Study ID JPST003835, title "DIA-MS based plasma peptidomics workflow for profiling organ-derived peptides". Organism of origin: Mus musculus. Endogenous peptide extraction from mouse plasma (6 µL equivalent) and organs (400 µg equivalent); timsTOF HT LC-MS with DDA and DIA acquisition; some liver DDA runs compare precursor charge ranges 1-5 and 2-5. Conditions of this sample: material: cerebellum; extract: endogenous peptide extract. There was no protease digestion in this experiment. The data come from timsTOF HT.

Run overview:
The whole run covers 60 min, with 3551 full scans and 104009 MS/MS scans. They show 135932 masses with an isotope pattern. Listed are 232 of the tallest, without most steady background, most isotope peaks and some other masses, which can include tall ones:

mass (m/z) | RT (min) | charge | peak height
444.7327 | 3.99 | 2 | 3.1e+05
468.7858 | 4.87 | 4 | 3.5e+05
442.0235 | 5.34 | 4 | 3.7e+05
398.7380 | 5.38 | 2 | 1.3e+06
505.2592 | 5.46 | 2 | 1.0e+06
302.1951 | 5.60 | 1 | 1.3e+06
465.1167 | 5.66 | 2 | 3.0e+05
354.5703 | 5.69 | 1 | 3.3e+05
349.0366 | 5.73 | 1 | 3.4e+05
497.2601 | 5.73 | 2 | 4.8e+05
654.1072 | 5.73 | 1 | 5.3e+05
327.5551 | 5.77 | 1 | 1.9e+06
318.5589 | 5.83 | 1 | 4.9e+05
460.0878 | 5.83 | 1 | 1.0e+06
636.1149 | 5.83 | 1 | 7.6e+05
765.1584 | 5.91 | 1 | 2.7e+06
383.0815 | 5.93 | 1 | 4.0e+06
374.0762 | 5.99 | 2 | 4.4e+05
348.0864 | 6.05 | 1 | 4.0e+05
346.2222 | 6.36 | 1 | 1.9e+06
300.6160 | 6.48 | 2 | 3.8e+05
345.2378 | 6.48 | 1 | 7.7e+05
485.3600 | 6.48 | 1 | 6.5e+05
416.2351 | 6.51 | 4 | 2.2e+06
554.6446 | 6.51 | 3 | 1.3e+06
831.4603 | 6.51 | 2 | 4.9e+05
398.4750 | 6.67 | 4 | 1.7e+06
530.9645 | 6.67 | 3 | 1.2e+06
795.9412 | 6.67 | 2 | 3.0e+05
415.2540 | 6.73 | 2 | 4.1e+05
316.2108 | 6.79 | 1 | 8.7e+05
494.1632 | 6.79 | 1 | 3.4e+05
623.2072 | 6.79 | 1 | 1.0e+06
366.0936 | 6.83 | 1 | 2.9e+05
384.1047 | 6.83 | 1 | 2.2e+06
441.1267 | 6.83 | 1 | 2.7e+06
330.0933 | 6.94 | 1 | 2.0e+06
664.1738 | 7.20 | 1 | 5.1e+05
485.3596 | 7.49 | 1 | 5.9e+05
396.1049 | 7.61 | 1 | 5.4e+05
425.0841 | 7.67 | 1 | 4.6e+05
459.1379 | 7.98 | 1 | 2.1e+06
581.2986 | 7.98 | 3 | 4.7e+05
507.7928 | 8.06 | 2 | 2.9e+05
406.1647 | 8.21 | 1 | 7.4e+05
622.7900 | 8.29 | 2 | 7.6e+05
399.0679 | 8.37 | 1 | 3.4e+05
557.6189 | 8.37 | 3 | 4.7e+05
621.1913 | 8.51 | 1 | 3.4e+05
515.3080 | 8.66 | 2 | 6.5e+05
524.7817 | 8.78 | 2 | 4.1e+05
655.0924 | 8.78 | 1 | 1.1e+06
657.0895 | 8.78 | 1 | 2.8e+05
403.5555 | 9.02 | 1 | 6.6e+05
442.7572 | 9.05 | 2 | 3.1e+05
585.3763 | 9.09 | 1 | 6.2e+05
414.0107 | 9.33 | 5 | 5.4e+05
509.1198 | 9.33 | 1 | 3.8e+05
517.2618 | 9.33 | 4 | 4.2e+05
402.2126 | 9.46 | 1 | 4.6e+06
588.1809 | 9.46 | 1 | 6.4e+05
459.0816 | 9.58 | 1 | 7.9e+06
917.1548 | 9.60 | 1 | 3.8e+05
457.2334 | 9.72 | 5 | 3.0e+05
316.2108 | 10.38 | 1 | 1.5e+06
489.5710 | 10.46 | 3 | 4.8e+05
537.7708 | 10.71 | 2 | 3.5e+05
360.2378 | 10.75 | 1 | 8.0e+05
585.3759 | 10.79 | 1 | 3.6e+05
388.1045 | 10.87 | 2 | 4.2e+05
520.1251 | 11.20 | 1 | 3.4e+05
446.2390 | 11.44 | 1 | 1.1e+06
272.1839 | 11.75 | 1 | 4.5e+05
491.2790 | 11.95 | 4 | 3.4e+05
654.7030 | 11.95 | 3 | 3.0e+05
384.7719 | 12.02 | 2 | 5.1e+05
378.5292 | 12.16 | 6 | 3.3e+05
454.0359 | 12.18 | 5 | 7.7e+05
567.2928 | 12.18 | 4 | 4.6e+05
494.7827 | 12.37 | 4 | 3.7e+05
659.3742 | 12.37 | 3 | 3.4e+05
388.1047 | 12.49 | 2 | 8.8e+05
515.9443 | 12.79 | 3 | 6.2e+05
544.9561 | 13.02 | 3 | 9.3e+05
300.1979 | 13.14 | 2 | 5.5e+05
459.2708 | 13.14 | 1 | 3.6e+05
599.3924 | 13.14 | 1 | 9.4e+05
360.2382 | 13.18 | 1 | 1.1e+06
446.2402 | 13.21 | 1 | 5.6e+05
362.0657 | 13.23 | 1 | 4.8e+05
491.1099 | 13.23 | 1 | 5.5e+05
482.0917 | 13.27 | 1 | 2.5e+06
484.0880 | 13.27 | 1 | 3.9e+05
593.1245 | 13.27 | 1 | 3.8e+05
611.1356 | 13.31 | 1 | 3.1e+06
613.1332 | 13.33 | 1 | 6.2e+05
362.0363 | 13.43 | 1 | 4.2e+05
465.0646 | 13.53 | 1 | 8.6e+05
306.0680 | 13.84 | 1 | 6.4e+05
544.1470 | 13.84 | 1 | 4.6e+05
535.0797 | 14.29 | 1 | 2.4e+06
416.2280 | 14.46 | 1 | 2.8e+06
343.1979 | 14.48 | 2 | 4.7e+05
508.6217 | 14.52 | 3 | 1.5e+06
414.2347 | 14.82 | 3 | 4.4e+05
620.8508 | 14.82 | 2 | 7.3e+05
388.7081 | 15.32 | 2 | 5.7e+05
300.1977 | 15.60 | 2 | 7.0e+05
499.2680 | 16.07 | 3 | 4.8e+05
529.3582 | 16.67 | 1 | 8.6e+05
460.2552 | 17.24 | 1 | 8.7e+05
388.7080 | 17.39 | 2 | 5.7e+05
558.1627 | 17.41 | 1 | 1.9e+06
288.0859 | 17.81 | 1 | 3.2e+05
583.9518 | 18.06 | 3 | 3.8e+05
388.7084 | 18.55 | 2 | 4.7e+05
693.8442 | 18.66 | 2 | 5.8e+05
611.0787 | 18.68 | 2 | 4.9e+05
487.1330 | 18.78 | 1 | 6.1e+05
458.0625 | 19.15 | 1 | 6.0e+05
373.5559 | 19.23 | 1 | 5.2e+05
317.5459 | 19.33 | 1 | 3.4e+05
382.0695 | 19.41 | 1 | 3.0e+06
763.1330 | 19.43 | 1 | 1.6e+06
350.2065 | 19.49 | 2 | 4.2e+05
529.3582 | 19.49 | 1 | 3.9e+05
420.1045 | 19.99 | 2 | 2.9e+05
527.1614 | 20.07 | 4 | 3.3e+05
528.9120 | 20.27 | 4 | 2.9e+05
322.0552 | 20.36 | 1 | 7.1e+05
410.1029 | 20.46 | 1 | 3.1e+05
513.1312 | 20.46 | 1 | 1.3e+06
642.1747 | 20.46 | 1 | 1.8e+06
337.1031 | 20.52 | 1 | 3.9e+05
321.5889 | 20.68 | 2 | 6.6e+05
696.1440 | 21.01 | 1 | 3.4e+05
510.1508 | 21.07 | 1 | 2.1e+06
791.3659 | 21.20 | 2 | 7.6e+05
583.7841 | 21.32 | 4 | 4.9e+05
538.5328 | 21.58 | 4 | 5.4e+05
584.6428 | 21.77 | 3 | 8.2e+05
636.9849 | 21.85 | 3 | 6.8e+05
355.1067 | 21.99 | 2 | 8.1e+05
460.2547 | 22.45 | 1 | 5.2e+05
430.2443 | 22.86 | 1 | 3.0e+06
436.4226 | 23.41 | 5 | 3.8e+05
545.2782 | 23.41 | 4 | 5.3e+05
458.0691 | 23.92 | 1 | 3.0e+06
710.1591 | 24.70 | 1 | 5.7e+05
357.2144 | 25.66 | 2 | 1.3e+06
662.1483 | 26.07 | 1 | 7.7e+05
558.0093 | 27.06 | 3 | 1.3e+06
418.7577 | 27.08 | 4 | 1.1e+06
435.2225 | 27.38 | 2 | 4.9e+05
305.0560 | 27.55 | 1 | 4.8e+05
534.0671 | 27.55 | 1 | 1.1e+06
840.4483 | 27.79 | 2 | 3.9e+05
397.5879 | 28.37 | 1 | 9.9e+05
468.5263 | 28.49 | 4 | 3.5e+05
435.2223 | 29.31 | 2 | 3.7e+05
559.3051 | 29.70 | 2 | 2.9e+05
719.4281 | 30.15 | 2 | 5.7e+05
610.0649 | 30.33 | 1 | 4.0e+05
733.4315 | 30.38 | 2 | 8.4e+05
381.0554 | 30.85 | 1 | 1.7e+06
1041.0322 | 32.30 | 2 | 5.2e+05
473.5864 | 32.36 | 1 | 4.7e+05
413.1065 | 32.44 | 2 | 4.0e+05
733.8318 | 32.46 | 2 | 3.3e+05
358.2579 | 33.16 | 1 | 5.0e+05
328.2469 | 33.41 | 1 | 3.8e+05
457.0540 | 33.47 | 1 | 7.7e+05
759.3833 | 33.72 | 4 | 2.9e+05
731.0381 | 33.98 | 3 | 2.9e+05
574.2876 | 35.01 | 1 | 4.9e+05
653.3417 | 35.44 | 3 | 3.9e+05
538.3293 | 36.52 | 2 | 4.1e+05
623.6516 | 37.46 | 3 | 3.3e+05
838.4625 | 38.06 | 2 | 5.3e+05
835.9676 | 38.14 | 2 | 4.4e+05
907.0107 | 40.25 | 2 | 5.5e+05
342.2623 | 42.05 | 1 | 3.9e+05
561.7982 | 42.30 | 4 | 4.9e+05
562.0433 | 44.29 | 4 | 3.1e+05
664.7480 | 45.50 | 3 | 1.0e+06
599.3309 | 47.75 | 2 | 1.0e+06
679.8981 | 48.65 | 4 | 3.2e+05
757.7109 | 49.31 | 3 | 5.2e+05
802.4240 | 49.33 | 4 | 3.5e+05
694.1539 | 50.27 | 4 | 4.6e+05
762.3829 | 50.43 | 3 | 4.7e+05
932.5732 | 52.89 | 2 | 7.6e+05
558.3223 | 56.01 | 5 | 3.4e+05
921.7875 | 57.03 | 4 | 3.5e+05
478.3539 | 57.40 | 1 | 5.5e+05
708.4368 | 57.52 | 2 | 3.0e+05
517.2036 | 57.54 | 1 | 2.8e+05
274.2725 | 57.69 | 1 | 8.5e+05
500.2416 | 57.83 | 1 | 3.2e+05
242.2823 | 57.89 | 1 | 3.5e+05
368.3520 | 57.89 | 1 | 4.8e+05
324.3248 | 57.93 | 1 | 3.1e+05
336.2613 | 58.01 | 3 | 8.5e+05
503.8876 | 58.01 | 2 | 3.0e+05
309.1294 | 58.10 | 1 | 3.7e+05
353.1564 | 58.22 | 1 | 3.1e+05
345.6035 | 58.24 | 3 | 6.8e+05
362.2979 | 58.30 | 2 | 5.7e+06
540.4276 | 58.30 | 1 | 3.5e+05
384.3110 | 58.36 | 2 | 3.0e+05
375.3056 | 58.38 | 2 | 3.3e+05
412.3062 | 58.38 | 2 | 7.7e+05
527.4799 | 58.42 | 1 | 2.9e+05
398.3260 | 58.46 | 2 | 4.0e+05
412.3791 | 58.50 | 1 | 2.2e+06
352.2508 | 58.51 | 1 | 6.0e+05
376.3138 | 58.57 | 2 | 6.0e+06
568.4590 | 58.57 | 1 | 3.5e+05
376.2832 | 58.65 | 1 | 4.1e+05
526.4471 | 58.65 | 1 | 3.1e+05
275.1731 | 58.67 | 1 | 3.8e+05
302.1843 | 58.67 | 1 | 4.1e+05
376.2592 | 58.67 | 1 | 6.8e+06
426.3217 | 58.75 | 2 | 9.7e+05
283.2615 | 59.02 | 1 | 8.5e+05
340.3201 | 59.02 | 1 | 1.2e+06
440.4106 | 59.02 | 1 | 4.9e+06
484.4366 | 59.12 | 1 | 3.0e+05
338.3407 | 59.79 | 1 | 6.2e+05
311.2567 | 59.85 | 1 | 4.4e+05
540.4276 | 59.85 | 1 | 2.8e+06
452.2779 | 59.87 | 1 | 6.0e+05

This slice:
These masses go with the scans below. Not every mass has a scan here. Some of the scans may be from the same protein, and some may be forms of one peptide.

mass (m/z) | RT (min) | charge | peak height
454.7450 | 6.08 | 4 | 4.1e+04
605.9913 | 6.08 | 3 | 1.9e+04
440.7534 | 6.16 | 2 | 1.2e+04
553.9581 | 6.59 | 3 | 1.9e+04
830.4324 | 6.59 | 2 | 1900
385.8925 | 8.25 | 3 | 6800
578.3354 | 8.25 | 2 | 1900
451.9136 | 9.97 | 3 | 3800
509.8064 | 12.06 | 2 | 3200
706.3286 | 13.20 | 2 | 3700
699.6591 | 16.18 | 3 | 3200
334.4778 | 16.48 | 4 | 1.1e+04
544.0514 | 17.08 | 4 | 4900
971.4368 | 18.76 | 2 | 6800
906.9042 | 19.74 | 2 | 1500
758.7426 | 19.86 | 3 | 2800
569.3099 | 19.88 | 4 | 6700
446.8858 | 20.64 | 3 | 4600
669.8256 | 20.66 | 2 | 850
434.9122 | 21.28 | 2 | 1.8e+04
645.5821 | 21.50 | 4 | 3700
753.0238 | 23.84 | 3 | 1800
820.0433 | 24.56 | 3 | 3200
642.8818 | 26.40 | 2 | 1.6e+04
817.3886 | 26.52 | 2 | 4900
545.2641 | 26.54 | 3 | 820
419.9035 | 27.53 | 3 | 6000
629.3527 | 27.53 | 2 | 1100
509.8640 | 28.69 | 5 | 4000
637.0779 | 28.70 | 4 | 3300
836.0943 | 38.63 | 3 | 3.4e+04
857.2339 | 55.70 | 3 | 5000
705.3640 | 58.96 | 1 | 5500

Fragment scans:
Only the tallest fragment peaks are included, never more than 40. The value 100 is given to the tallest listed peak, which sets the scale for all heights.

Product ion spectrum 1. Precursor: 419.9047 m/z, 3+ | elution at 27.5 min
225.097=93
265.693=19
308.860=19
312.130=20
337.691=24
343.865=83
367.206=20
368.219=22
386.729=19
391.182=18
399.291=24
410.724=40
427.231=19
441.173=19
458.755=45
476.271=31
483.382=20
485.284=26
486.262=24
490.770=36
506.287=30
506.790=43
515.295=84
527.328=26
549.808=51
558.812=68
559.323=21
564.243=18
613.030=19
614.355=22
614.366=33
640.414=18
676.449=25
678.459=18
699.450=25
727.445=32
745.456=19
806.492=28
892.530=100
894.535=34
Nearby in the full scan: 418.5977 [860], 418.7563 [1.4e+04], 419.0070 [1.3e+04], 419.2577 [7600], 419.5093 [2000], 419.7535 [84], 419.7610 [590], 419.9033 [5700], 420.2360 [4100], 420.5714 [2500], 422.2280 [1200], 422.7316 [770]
Sequence: (ac)-VSHSELRKLF
ID confidence: 0.90
From: Phosphoserine phosphatase (Psph, Q99LS3)
Matched peaks: 892.530 y7; 515.295 y8^2; 343.865 y8^3; 558.812 y9^2; 549.808 y9-18^2; 506.790 y8-17^2; 506.287 y8-18^2; 527.328 ELRK internal; 676.449 y5; 312.130 SHS internal; 441.173 SHSE internal; 564.243 b5-18

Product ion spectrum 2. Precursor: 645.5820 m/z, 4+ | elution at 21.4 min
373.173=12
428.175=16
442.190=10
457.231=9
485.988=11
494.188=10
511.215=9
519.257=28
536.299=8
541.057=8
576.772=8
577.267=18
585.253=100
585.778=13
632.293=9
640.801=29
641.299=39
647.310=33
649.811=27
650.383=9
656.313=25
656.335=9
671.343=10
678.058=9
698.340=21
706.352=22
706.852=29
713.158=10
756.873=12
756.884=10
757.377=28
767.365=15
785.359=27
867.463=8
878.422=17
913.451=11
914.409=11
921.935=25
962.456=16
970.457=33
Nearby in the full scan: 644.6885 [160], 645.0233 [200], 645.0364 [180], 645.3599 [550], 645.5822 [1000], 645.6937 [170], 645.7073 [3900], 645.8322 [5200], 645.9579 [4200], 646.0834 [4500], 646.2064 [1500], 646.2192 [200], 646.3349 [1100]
Sequence: unassigned

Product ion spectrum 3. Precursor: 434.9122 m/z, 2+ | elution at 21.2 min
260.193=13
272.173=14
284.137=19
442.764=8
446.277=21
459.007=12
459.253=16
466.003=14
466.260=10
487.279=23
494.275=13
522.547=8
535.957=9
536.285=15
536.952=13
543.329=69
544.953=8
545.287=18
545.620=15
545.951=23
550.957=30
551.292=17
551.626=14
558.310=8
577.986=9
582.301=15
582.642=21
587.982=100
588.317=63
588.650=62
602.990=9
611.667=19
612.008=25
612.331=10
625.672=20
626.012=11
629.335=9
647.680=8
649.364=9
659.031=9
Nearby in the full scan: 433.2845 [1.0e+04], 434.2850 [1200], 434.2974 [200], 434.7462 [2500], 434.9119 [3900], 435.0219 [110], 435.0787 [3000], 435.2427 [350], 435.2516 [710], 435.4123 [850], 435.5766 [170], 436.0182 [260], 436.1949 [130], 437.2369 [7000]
Sequence: unidentified

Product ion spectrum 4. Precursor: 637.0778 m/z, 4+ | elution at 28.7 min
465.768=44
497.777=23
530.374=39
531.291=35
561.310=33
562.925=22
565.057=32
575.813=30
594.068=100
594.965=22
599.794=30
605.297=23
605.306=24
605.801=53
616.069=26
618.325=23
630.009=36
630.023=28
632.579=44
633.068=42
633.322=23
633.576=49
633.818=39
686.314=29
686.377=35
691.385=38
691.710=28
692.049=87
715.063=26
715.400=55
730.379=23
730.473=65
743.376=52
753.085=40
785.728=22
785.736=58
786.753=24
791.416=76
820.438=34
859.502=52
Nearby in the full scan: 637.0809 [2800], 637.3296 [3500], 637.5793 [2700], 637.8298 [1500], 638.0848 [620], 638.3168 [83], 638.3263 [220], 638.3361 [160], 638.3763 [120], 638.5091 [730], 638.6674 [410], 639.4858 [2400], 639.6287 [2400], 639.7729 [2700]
Sequence: (ac)-MDNAGKEREAVQLMAEAEKRVK
ID confidence: 0.90
From: Beta-soluble NSF attachment protein (Napb, P28663)
Matched peaks: 791.416 y21^3; 715.400 y19^3 iso1; 859.502 y7; 465.768 y8^2; 632.579 precursor-18^4; 753.085 y20^3; 530.374 y4; 691.385 y18^3; 531.291 y9^2; 565.057 y20^4; 686.314 b12^2; 715.063 y19^3; 562.925 b15^3

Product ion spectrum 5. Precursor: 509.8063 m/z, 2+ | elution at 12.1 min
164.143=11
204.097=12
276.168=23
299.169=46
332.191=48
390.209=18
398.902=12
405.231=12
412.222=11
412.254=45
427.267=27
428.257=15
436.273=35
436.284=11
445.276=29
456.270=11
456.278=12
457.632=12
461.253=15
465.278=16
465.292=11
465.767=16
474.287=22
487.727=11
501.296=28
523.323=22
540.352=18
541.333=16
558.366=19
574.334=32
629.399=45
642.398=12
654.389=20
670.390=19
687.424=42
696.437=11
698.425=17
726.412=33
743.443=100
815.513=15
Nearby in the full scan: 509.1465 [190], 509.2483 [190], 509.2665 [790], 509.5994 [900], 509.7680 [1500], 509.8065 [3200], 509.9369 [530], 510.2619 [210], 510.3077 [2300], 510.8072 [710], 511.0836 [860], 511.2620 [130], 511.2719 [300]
Sequence: FKNAIIKNA
ID confidence: 0.99
From: Pro-opiomelanocortin (Pomc, P01193)
Matched peaks: 743.443 y7; 332.191 y3; 299.169 NAI internal; 629.399 y6; 412.254 NAII internal; 687.424 b6; 436.273 y8^2; 726.412 y7-17; 574.334 b5; 445.276 y4; 501.296 precursor-17^2; 427.267 y4-18; 276.168 b2; 670.390 b6-17; 558.366 y5; 390.209 b3; 465.278 b8^2; 541.333 y5-17; 815.513 b7; 428.257 y4-17; 461.253 b4; 204.097 y2; 456.278 b8-18^2

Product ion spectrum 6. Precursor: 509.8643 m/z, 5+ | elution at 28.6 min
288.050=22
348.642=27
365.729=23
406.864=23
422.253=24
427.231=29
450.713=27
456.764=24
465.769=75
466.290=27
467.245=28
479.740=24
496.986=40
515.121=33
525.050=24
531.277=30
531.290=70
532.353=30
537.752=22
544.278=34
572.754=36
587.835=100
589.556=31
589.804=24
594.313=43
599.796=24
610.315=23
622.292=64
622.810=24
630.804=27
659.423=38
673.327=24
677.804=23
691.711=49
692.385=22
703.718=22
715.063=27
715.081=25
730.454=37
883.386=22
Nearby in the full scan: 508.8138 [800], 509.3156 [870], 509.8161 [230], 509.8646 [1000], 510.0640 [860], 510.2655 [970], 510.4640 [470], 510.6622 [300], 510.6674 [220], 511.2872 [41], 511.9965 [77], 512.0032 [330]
The same neutral mass as scan 4, in a different charge state and at about the same time. Recurring here: that scan's y8^2, y9^2 and y19^3.
Sequence: (ac)-MDNAGKEREAVQLMAEAEKRVK
ID confidence: 0.90
From: Beta-soluble NSF attachment protein (Napb, P28663)
Matched peaks: 587.835 y10^2; 465.769 y8^2; 531.290 y9^2; 622.292 b11^2; 659.423 y5; 730.454 y6; 572.754 b10^2; 715.063 y19^3; 456.764 y8-18^2; 365.729 y6^2; 677.804 b12-17^2; 692.385 y12-18^2

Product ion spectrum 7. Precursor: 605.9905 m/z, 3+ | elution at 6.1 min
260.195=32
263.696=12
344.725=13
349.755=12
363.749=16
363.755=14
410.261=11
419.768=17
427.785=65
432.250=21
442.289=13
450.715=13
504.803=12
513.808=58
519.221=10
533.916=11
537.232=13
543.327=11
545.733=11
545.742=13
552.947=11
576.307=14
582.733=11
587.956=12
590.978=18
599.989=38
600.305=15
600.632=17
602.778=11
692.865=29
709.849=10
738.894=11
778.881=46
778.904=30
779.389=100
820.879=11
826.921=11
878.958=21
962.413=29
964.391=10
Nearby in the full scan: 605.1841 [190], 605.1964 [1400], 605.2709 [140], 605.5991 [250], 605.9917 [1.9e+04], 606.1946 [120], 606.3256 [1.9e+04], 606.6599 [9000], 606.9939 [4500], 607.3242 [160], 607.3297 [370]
Sequence: RIKKSIQGDGEGDGDLK
ID confidence: 0.90
From: Beta-soluble NSF attachment protein (Napb, P28663)
Matched peaks: 427.785 b7^2; 513.808 b9^2; 778.881 b15^2; 599.989 precursor-18^3; 260.195 y2; 962.413 y10; 692.865 b13^2; 432.250 y4; 600.305 precursor-17^3; 363.755 b6^2; 537.232 y11-17^2; 263.696 b4^2; 504.803 b9-18^2; 545.733 y11^2; 826.921 b16-17^2; 709.849 y14^2

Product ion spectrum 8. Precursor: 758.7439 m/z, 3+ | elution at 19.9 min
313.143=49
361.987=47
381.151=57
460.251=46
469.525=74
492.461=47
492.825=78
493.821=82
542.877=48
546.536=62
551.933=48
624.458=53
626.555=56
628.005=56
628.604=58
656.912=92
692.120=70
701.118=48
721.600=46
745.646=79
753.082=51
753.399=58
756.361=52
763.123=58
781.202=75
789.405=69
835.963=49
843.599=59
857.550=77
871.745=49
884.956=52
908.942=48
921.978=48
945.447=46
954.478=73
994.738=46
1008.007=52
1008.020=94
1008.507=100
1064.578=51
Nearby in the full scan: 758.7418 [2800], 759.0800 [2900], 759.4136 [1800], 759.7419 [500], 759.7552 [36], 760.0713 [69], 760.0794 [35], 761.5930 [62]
Against scan 7, the neutral mass is about 458.26 Da heavier. Moved by the same mass, divided by the ion's charge: scan 7's b4^2 to 492.825 (b8^2 here), b7^2 to 656.912 (b11^2 here), b13^2 to 921.978 (b17^2 here), b15^2 to 1008.020 (b19^2 here).
Sequence: TMLLRIKKSIQGDGEGDGDLK
ID confidence: 0.90
From: Beta-soluble NSF attachment protein (Napb, P28663)
Matched peaks: 1008.020 b19^2; 656.912 b11^2; 492.825 b8^2; 1064.578 b20^2; 835.963 b15^2; 921.978 b17^2

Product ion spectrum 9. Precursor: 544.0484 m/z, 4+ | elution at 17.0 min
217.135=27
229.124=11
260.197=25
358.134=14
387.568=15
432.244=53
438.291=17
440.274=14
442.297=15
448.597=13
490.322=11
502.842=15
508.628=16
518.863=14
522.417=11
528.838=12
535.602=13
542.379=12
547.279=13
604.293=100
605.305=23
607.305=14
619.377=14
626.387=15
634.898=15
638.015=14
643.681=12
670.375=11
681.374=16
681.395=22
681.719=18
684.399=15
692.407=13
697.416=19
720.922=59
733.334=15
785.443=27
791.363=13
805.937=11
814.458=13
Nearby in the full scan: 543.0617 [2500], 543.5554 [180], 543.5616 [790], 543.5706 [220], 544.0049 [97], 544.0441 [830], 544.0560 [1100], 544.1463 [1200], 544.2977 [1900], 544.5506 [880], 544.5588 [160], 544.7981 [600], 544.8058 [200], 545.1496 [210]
Compared with scan 7, the neutral mass is about 357.21 Da heavier. Recurring here: that scan's y2 and y4. Moved by the same mass, divided by the ion's charge: that scan's b4^2 to 442.297 (b7^2 here), b9^2 to 692.407 (b12^2 here).
Sequence: MLLRIKKSIQGDGEGDGDLK
ID confidence: 0.99
From: Beta-soluble NSF attachment protein (Napb, P28663)
Matched peaks: 604.293 y6; 720.922 b13^2; 432.244 y4; 785.443 b14^2; 217.135 a2; 260.197 y2; 681.374 y19^3; 626.387 b11-17^2; 634.898 b11^2; 733.334 y7; 442.297 b7^2; 358.134 QGDG internal; 547.279 y5; 692.407 b12^2; 643.681 y18^3

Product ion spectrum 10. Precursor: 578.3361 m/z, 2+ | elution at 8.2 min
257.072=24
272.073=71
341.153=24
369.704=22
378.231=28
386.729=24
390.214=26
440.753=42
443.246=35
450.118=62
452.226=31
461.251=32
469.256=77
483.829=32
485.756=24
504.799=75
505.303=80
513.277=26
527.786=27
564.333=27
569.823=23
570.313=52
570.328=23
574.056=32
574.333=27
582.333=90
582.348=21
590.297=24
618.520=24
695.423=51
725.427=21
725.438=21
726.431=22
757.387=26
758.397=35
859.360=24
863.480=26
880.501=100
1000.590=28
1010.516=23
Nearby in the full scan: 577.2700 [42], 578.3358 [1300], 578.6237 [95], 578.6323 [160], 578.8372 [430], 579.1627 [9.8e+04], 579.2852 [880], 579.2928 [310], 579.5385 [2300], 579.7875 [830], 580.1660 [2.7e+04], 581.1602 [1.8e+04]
Against scan 5, the neutral mass is about 137.06 Da heavier. Shared peaks include scan 5's b3, b4 and b5. Moved by the same mass: scan 5's y2 to 341.153 (y3 here), y3 to 469.256 (y4 here), y4 to 582.333 (y5 here), y5 to 695.423 (y6 here), y7 to 880.501 (y8 here).
Sequence: FKNAIIKNAH
ID confidence: 0.99
From: Pro-opiomelanocortin (Pomc, P01193)
Matched peaks: 880.501 y8; 582.333 y5; 505.303 y9^2 iso1; 469.256 y4; 504.799 y9^2; 695.423 y6; 440.753 y8^2; 443.246 b4-18; 461.251 b4; 452.226 y4-17; 1000.590 b9; 574.333 b5; 390.214 b3; 863.480 y8-17; 341.153 y3; 570.328 precursor-17^2 iso1; 569.823 precursor-17^2

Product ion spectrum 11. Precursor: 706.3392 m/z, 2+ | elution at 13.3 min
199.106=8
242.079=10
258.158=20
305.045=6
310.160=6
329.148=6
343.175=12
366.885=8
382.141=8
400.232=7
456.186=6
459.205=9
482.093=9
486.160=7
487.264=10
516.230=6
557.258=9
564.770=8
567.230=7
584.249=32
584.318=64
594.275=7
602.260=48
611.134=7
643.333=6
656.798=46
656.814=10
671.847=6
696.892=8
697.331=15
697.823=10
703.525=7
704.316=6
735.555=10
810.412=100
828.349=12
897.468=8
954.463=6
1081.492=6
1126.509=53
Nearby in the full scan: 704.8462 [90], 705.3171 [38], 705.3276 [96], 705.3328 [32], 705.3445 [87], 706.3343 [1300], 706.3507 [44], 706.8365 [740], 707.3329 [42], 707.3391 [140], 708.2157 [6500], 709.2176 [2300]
Sequence: VWGDGSPEPSPRE-(amid)
ID confidence: 0.99
From: Pro-opiomelanocortin (Pomc, P01193)
Matched peaks: 810.412 y7; 584.318 y5; 1126.509 y11; 602.260 b6; 656.798 y12^2; 584.249 b6-18; 258.158 a2; 697.331 precursor-18^2; 343.175 b3; 828.349 b8; 487.264 y4; 697.823 precursor-17^2; 400.232 y3; 954.463 y9

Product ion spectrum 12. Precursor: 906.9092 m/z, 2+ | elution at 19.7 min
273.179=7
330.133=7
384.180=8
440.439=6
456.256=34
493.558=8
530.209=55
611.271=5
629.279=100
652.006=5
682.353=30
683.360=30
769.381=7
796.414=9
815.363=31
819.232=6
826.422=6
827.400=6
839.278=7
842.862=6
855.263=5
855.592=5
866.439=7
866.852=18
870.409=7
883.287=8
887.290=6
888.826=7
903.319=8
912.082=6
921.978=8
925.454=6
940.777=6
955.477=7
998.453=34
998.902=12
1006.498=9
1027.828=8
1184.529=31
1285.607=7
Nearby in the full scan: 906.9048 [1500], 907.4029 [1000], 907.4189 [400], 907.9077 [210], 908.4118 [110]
Sequence: AEEEAVWGDGSPEPSPR
ID confidence: 0.90
From: Pro-opiomelanocortin (Pomc, P01193)
Matched peaks: 629.279 b6; 530.209 b5; 456.256 y4; 998.453 y10; 1184.529 y11; 815.363 b7; 682.353 y6; 769.381 y7; 330.133 b3; 611.271 b6-18

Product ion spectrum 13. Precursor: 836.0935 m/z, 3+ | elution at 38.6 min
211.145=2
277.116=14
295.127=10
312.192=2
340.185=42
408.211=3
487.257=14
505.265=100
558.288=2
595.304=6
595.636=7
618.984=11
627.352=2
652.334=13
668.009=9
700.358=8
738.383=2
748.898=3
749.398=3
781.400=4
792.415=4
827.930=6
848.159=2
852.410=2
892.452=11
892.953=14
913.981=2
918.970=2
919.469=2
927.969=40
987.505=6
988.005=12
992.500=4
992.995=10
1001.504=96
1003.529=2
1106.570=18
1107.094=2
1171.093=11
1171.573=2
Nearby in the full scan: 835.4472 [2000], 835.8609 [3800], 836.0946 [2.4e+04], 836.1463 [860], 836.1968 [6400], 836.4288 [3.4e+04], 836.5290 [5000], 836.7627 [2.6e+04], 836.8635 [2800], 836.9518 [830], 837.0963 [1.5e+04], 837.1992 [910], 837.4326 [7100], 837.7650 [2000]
Sequence: RPVKVYPNVAENESAEAFPLEF
ID confidence: 0.90
From: Pro-opiomelanocortin (Pomc, P01193)
Matched peaks: 505.265 y4; 1001.504 b18^2; 340.185 PLE internal; 927.969 b17^2; 1106.570 b20^2; 892.953 b16^2 iso1; 487.257 y4-18; 277.116 y2-18; 652.334 y5; 1171.093 b21^2; 892.452 b16^2; 295.127 y2; 992.995 b18-17^2; 827.930 b15^2; 792.415 b14^2; 992.500 b18-18^2; 408.211 y3; 749.398 b13^2 iso1; 748.898 b13^2; 919.469 b17-18^2 iso1; 211.145 PL internal; 627.352 b11^2; 918.970 b17-18^2; 852.410 y7

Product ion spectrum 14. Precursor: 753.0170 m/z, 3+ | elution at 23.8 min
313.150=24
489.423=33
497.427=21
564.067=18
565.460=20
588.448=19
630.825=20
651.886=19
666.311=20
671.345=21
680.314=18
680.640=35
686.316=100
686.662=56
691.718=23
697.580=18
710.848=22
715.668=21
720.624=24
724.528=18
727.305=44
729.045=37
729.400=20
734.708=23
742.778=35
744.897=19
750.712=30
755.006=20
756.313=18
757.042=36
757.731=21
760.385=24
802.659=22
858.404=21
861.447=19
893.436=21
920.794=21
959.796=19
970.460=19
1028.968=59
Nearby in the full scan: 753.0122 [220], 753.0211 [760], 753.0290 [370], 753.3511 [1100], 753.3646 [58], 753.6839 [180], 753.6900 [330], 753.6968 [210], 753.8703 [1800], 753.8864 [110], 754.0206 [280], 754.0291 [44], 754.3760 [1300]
Sequence: LSPGTSDTKDLMGNIEQNEHA
ID confidence: 0.60
From: Macrophage mannose receptor 1 (Mrc1, Q61830), if the peptide is right
Matched peaks: 686.316 y19^3; 1028.968 y19^2; 727.305 y6

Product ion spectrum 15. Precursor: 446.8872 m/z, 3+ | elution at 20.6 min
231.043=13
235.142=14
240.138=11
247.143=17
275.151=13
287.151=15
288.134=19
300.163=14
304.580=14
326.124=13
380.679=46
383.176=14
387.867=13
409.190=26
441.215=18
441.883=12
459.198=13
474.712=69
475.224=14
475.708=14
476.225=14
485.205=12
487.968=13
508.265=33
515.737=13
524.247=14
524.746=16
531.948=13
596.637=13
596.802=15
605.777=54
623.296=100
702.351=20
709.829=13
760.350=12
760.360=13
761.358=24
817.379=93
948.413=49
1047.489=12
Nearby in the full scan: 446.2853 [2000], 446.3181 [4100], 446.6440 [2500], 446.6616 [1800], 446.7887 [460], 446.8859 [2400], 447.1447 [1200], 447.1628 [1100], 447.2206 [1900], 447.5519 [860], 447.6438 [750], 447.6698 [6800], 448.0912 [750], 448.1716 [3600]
Sequence: KYVMGHFRWD
ID confidence: 0.99
From: Pro-opiomelanocortin (Pomc, P01193)
Matched peaks: 623.296 y4; 817.379 y6; 474.712 y7^2; 605.777 y9^2; 948.413 y7; 380.679 y5^2; 409.190 y6^2; 441.215 precursor-17^3; 524.746 y8^2 iso1; 476.225 y3; 524.247 y8^2; 459.198 y3-17; 515.737 y8-17^2; 760.350 y5; 1047.489 y8

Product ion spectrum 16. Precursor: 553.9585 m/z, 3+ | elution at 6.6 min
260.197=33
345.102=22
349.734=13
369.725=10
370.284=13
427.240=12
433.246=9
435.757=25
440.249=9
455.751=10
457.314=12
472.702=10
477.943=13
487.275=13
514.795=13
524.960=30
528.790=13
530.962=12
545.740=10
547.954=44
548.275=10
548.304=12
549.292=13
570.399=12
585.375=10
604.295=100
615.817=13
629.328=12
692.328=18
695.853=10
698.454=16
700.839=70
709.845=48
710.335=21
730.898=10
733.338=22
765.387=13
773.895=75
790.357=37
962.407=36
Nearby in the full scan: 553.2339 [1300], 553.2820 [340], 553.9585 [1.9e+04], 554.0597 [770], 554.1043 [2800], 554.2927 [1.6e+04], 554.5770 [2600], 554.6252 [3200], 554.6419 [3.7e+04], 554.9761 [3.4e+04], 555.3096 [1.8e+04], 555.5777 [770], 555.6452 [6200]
Compared with scan 7, the neutral mass is about 156.10 Da lighter. The peaks in common include scan 7's y2, y10, y11^2 and y14^2. Shifted by that mass, divided by the ion's charge: that scan's b7^2 to 349.734 (b6^2 here), b9^2 to 435.757 (b8^2 here), b15^2 to 700.839 (b14^2 here).
Sequence: IKKSIQGDGEGDGDLK
ID confidence: 0.99
From: Beta-soluble NSF attachment protein (Napb, P28663)
Matched peaks: 604.295 y6; 773.895 y15^2; 700.839 b14^2; 709.845 y14^2; 547.954 precursor-18^3; 790.357 y8; 962.407 y10; 260.197 y2; 435.757 b8^2; 345.102 GDGD internal; 733.338 y7; 692.328 b14-17^2; 698.454 b6; 528.790 b10^2; 349.734 b6^2; 765.387 y15-17^2; 370.284 b3; 457.314 b4; 427.240 b8-17^2; 570.399 b5; 545.740 y11^2; 455.751 b9-17^2; 472.702 y10-18^2

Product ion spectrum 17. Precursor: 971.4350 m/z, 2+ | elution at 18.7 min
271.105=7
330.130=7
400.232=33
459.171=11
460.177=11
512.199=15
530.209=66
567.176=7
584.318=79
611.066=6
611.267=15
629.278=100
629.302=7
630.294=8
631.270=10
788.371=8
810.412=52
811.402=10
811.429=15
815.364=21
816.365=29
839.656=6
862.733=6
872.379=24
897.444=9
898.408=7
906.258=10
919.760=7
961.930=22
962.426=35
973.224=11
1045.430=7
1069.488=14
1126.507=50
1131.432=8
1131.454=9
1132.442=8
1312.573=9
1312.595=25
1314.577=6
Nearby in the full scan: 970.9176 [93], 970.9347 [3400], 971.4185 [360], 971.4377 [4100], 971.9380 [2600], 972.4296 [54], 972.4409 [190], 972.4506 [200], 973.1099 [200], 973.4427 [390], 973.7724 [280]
Relative to scan 12, this peptide measures about 129.05 Da heavier. The peaks in common include scan 12's b3, b5, b6 and b7. Shifted by that mass: that scan's y6 to 811.402 (y7 here).
Sequence: AEEEAVWGDGSPEPSPRE
ID confidence: 0.90
From: Pro-opiomelanocortin (Pomc, P01193)
Matched peaks: 629.278 b6; 530.209 b5; 962.426 precursor-18^2; 872.379 b8; 815.364 b7; 512.199 b5-18; 611.267 b6-18; 459.171 b4; 811.402 y7; 1131.454 b11; 330.130 b3

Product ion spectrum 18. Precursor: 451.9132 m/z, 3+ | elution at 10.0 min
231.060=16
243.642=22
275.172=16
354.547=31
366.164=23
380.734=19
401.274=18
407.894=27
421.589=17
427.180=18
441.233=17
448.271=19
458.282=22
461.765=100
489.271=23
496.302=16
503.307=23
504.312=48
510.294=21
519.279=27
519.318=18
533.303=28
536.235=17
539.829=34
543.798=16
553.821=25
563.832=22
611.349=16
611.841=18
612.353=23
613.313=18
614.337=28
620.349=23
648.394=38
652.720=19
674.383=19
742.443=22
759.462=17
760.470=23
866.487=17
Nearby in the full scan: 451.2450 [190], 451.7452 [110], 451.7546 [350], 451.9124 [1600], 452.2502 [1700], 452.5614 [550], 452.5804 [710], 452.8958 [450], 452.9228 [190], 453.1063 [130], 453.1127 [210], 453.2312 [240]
Sequence: KRFAAGKYLADN
ID confidence: 0.99
From: SH3-containing GRB2-like protein 3-interacting protein 1 (Sgip1, Q8VD37)
Matched peaks: 461.765 b8^2; 614.337 b6-17; 553.821 b10^2; 503.307 b4; 742.443 b7-17; 243.642 b4-17^2; 613.313 y11^2; 759.462 b7; 611.349 b11^2; 231.060 y2-17

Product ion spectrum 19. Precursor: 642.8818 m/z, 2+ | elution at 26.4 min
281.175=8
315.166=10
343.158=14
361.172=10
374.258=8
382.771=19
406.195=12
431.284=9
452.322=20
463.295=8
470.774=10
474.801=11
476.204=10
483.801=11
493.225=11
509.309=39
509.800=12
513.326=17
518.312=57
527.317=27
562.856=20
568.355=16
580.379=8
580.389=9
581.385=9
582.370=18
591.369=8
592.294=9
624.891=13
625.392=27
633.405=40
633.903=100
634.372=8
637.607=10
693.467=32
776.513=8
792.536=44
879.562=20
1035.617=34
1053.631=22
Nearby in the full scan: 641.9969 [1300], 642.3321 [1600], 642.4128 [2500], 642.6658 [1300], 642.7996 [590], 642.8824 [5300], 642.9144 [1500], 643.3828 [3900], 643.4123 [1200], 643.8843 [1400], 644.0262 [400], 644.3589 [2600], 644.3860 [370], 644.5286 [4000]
Sequence: PILKQLVSSSVN
ID confidence: 0.99
From: Cdc42 effector protein 4 (Cdc42ep4, Q9JM96)
Matched peaks: 518.312 b10-18^2; 792.536 b7; 1035.617 b10-18; 693.467 b6; 527.317 b10^2; 1053.631 b10; 452.322 b4; 879.562 b8; 406.195 y4; 493.225 y5; 474.801 b9-18^2; 483.801 b9^2; 476.204 y5-17; 361.172 VSSS internal; 592.294 y6; 431.284 b8-18^2; 580.379 b5; 634.372 precursor-17^2

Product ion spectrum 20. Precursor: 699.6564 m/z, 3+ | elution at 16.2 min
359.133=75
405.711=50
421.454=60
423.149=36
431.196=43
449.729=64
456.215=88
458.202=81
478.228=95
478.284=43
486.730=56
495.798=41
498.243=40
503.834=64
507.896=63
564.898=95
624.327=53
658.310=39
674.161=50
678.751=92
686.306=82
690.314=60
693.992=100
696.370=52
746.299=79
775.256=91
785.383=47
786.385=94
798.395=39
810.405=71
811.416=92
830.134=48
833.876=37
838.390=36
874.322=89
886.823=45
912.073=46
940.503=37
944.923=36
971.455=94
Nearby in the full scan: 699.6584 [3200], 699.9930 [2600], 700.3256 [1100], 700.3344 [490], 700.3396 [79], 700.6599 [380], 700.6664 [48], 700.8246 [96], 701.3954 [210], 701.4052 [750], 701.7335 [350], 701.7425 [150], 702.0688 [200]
Sequence: RAEEEAVWGDGSPEPSPRE-(amid)
ID confidence: 0.60
From: Pro-opiomelanocortin (Pomc, P01193), if the peptide is right
Matched peaks: 693.992 precursor-17^3; 971.455 b8; 686.306 b6; 810.405 y7; 405.711 y7^2; 785.383 b7; 658.310 a6

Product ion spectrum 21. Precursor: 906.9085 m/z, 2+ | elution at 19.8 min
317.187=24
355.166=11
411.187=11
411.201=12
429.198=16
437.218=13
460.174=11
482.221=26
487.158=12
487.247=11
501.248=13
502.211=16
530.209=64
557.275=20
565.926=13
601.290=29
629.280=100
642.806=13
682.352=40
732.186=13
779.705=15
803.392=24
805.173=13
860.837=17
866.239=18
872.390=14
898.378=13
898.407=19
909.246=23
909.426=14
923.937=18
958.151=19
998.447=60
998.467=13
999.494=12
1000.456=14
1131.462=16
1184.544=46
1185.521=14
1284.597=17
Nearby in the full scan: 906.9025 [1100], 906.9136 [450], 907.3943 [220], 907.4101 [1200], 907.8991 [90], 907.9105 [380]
Same precursor as scan 12 and at about the same time. The peaks in common include scan 12's b5, b6, y6, y10 and y11.
Sequence: AEEEAVWGDGSPEPSPR
ID confidence: 0.90
From: Pro-opiomelanocortin (Pomc, P01193)
Matched peaks: 629.280 b6; 530.209 b5; 998.447 y10; 1184.544 y11; 682.352 y6; 429.198 EEAV internal; 1131.462 b11; 872.390 b8; 411.187 SPEP internal

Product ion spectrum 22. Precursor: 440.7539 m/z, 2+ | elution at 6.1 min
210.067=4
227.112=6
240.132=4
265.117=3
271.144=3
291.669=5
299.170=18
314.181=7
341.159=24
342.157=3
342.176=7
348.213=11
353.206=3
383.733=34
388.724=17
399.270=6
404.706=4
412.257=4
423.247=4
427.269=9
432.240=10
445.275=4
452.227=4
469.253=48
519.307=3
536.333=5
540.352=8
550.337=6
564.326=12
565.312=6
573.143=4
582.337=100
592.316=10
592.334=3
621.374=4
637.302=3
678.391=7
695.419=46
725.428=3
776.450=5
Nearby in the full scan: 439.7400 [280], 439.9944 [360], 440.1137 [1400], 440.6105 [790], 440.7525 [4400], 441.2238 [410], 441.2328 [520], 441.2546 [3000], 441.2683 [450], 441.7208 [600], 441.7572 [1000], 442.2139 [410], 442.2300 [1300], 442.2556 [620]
Relative to scan 10, this peptide measures about 275.16 Da lighter. Recurring here: that scan's y3, y4, y5 and y6. Shifted by that mass: scan 10's b5 to 299.170 (b3 here), b9 to 725.428 (b7 here).
Sequence: NAIIKNAH
ID confidence: 0.99
From: Pro-opiomelanocortin (Pomc, P01193)
Matched peaks: 582.337 y5; 469.253 y4; 695.419 y6; 383.733 y7^2; 341.159 y3; 299.170 b3; 348.213 y6^2; 432.240 precursor-17^2; 427.269 IKNA internal; 540.352 b5; 314.181 KNA internal; 678.391 y6-17; 565.312 y5-17; 227.112 y2; 291.669 y5^2; 452.227 y4-17; 412.257 b4; 725.428 b7

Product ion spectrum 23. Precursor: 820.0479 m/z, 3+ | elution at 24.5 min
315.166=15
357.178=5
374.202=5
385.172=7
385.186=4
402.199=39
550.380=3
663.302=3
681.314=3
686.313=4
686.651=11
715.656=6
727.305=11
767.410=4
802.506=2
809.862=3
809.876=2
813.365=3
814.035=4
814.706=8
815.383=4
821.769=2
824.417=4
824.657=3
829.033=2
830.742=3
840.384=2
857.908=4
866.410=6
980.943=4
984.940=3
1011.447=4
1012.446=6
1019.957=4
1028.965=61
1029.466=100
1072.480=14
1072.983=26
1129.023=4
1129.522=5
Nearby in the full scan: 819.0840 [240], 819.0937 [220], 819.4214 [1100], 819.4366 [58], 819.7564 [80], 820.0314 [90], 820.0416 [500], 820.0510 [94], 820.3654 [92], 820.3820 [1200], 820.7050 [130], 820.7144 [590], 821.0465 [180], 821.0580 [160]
Sequence: SNLSPGTSDTKDLMGNIEQNEHA
ID confidence: 0.90
From: Macrophage mannose receptor 1 (Mrc1, Q61830)
Matched peaks: 1029.466 y19^2 iso1; 1028.965 y19^2; 402.199 b4; 1072.983 y20^2 iso1; 315.166 b3; 1072.480 y20^2; 727.305 y6; 385.172 b4-17; 866.410 b17^2; 1129.522 y21^2 iso1; 357.178 NIE internal; 374.202 a4; 857.908 b17-17^2; 814.035 precursor-18^3; 1019.957 y19-18^2; 1011.447 y9; 1129.023 y21^2; 840.384 y7; 809.876 b16^2

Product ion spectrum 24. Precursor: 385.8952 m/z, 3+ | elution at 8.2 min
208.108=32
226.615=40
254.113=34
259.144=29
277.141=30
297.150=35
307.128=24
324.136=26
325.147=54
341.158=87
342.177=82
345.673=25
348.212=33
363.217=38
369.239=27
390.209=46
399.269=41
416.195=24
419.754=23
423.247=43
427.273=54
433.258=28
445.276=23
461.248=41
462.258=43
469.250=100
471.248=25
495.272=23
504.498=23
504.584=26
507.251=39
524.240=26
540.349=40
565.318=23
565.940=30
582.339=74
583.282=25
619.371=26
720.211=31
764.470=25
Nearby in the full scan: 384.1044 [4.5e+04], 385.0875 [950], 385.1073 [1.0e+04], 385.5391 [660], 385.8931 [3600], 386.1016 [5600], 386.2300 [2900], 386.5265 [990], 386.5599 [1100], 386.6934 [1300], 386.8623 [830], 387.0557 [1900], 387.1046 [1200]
Same neutral mass as scan 10, in a different charge state and at about the same time. Shared peaks include that scan's b3, b4, y3, y4 and y5.
Sequence: FKNAIIKNAH
ID confidence: 0.99
From: Pro-opiomelanocortin (Pomc, P01193)
Matched peaks: 469.250 y4; 341.158 y3; 582.339 y5; 390.209 b3; 461.248 b4; 226.615 y4-17^2; 348.212 y6^2; 259.144 b2-17; 324.136 y3-17; 565.318 y5-17

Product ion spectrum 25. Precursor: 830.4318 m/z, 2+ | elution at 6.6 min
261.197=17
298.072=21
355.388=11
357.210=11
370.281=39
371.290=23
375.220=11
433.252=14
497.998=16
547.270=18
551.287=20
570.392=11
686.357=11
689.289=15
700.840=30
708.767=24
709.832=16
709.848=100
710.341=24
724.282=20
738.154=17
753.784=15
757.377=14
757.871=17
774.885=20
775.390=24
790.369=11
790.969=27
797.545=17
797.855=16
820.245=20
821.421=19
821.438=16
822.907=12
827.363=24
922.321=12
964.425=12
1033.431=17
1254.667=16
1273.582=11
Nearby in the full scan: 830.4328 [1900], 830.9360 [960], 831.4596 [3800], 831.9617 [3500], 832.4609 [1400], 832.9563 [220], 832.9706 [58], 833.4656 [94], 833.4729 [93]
The same neutral mass as scan 16, at another charge and at about the same time. Recurring here: that scan's b3, b5, b14^2, y8 and y14^2.
Sequence: IKKSIQGDGEGDGDLK
ID confidence: 0.99
From: Beta-soluble NSF attachment protein (Napb, P28663)
Matched peaks: 709.848 y14^2; 370.281 b3; 700.840 b14^2; 821.421 precursor-18^2; 547.270 y5; 757.377 b15^2; 570.392 b5; 357.210 y3-18; 375.220 y3; 790.369 y8

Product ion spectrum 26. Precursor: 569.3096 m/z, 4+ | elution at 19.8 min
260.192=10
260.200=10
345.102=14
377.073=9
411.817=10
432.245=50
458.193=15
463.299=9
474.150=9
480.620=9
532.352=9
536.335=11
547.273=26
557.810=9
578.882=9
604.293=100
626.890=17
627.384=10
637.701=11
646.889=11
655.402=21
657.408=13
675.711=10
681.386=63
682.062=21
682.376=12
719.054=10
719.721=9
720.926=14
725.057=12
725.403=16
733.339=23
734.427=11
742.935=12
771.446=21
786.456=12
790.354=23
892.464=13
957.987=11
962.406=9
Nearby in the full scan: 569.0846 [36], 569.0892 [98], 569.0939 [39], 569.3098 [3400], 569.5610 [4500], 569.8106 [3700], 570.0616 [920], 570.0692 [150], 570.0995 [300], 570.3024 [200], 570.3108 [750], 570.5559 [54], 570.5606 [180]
Against scan 9, this peptide measures about 101.04 Da heavier. Recurring here: that scan's y2, y4, y5, y6, y7 and y19^3. Moved by the same mass, divided by the ion's charge: scan 9's b12^2 to 742.935 (b13^2 here), b13^2 to 771.446 (b14^2 here).
Sequence: TMLLRIKKSIQGDGEGDGDLK
ID confidence: 0.99
From: Beta-soluble NSF attachment protein (Napb, P28663)
Matched peaks: 604.293 y6; 681.386 y19^3; 432.245 y4; 547.273 y5; 790.354 y8; 733.339 y7; 771.446 b14^2; 345.102 GDGD internal; 742.935 b13^2; 725.057 y20^3; 734.427 b13-17^2; 536.335 b9^2; 260.200 y2; 962.406 y10

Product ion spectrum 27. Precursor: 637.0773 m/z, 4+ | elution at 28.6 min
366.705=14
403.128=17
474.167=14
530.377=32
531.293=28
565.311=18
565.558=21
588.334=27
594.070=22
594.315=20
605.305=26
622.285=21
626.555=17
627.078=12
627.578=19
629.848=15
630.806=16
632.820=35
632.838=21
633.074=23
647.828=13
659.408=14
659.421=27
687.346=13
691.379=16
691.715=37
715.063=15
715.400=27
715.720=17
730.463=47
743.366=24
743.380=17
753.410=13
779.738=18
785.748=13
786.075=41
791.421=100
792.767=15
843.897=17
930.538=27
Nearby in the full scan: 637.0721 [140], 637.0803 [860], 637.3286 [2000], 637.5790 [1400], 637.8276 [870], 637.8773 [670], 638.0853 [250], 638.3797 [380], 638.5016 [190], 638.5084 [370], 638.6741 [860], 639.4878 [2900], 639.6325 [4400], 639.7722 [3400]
Same precursor as scan 4 and at about the same time. Recurring here: that scan's y4, y9^2, y18^3, y19^3 and y21^3.
Sequence: (ac)-MDNAGKEREAVQLMAEAEKRVK
ID confidence: 0.90
From: Beta-soluble NSF attachment protein (Napb, P28663)
Matched peaks: 791.421 y21^3; 730.463 y6; 691.715 y18^3 iso1; 632.820 precursor-17^4; 530.377 y4; 531.293 y9^2; 930.538 y8; 715.400 y19^3 iso1; 659.421 y5; 633.074 precursor-17^4 iso1; 622.285 b11^2; 843.897 b15^2; 403.128 b3; 691.379 y18^3; 715.063 y19^3; 474.167 b4

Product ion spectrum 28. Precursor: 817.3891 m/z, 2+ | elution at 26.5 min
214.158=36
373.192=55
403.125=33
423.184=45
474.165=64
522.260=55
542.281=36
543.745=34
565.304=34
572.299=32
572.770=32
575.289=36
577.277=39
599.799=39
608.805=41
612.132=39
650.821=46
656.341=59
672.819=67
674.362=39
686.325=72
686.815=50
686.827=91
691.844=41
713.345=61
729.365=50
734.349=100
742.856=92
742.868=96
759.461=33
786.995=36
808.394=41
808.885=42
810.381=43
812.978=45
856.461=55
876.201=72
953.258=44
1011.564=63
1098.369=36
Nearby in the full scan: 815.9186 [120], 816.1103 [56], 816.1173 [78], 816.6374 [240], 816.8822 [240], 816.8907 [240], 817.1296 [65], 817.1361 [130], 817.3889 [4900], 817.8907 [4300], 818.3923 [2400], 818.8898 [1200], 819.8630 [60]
Sequence: (ac)-MDNAGKEREAVQLM
ID confidence: 0.90
From: Beta-soluble NSF attachment protein (Napb, P28663)
Matched peaks: 734.349 b13-17^2; 742.856 b13^2; 686.827 b12^2 iso1; 686.325 b12^2; 474.165 b4; 373.192 y3-18; 808.885 precursor-17^2; 808.394 precursor-18^2; 403.125 b3; 572.299 y10-17^2

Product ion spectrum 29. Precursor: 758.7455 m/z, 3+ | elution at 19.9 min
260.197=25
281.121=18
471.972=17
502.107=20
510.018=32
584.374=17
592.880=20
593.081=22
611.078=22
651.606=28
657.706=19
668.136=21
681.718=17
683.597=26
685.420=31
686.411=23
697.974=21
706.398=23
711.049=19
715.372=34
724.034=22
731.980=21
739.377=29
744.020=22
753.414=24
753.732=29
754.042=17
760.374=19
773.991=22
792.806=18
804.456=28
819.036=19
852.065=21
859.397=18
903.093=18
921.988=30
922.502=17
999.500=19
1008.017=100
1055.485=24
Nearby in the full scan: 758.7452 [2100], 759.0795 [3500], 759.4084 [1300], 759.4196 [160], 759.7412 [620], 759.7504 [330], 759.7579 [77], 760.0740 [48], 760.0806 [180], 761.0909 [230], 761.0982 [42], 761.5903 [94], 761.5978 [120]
Against scan 7, the neutral mass is about 458.26 Da heavier. Recurring here: scan 7's y2. Shifted by that mass, divided by the ion's charge: scan 7's b6^2 to 592.880 (b10^2 here), b13^2 to 921.988 (b17^2 here), b15^2 to 1008.017 (b19^2 here).
Sequence: TMLLRIKKSIQGDGEGDGDLK
ID confidence: 0.60
From: Beta-soluble NSF attachment protein (Napb, P28663), if the peptide is right
Matched peaks: 1008.017 b19^2; 685.420 b12^2; 921.988 b17^2; 260.197 y2; 592.880 b10^2; 999.500 b19-17^2; 584.374 b10-17^2

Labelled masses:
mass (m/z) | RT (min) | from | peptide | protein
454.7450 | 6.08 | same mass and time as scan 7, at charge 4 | RIKKSIQGDGEGDGDLK | Napb
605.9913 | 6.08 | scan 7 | RIKKSIQGDGEGDGDLK | Napb
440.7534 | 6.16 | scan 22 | NAIIKNAH | Pomc
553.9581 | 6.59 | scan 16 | IKKSIQGDGEGDGDLK | Napb
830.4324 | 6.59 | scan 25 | IKKSIQGDGEGDGDLK | Napb
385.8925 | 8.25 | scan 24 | FKNAIIKNAH | Pomc
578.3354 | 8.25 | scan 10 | FKNAIIKNAH | Pomc
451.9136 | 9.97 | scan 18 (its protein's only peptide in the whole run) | KRFAAGKYLADN | Sgip1 (rests on one peptide)
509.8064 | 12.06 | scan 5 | FKNAIIKNA | Pomc
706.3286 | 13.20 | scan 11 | VWGDGSPEPSPRE-(amid) | Pomc
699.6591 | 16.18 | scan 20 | RAEEEAVWGDGSPEPSPRE-(amid) (uncertain) | Pomc, if the peptide is right
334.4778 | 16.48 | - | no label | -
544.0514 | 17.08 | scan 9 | MLLRIKKSIQGDGEGDGDLK | Napb
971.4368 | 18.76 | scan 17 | AEEEAVWGDGSPEPSPRE | Pomc
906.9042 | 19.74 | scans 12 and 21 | AEEEAVWGDGSPEPSPR | Pomc
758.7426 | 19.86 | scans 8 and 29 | TMLLRIKKSIQGDGEGDGDLK | Napb
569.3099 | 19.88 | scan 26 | TMLLRIKKSIQGDGEGDGDLK | Napb
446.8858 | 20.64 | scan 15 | KYVMGHFRWD | Pomc
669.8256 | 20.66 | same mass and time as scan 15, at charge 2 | KYVMGHFRWD | Pomc
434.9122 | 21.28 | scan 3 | no label | -
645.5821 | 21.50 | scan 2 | no label | -
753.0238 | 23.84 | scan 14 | LSPGTSDTKDLMGNIEQNEHA (uncertain) | Mrc1, if the peptide is right
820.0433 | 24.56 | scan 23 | SNLSPGTSDTKDLMGNIEQNEHA | Mrc1
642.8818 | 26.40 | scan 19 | PILKQLVSSSVN | Cdc42ep4
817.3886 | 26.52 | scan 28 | (ac)-MDNAGKEREAVQLM | Napb
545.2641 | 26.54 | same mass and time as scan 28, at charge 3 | (ac)-MDNAGKEREAVQLM | Napb
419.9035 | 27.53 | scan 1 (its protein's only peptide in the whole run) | (ac)-VSHSELRKLF | Psph (rests on one peptide)
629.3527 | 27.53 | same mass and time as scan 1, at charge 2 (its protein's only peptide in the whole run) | (ac)-VSHSELRKLF | Psph (rests on one peptide)
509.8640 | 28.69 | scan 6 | (ac)-MDNAGKEREAVQLMAEAEKRVK | Napb
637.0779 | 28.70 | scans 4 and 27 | (ac)-MDNAGKEREAVQLMAEAEKRVK | Napb
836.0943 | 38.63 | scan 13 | RPVKVYPNVAENESAEAFPLEF | Pomc
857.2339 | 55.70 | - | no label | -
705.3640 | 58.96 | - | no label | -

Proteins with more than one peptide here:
- Scans 4, 6, 7, 8, 9, 16, 25, 26, 27 and 28: 6 peptides of Beta-soluble NSF attachment protein (Napb, P28663). These scans cover residues 1-22 and 278-298 of its 298 residues. Scan 29 may belong here too.
- Scans 5, 10, 11, 12, 13, 15, 17, 21, 22 and 24: 8 peptides of Pro-opiomelanocortin (Pomc, P01193). These scans cover residues 76-85, 103-120, 141-162 and 222-231 of its 235 residues. Scan 20 may belong here too.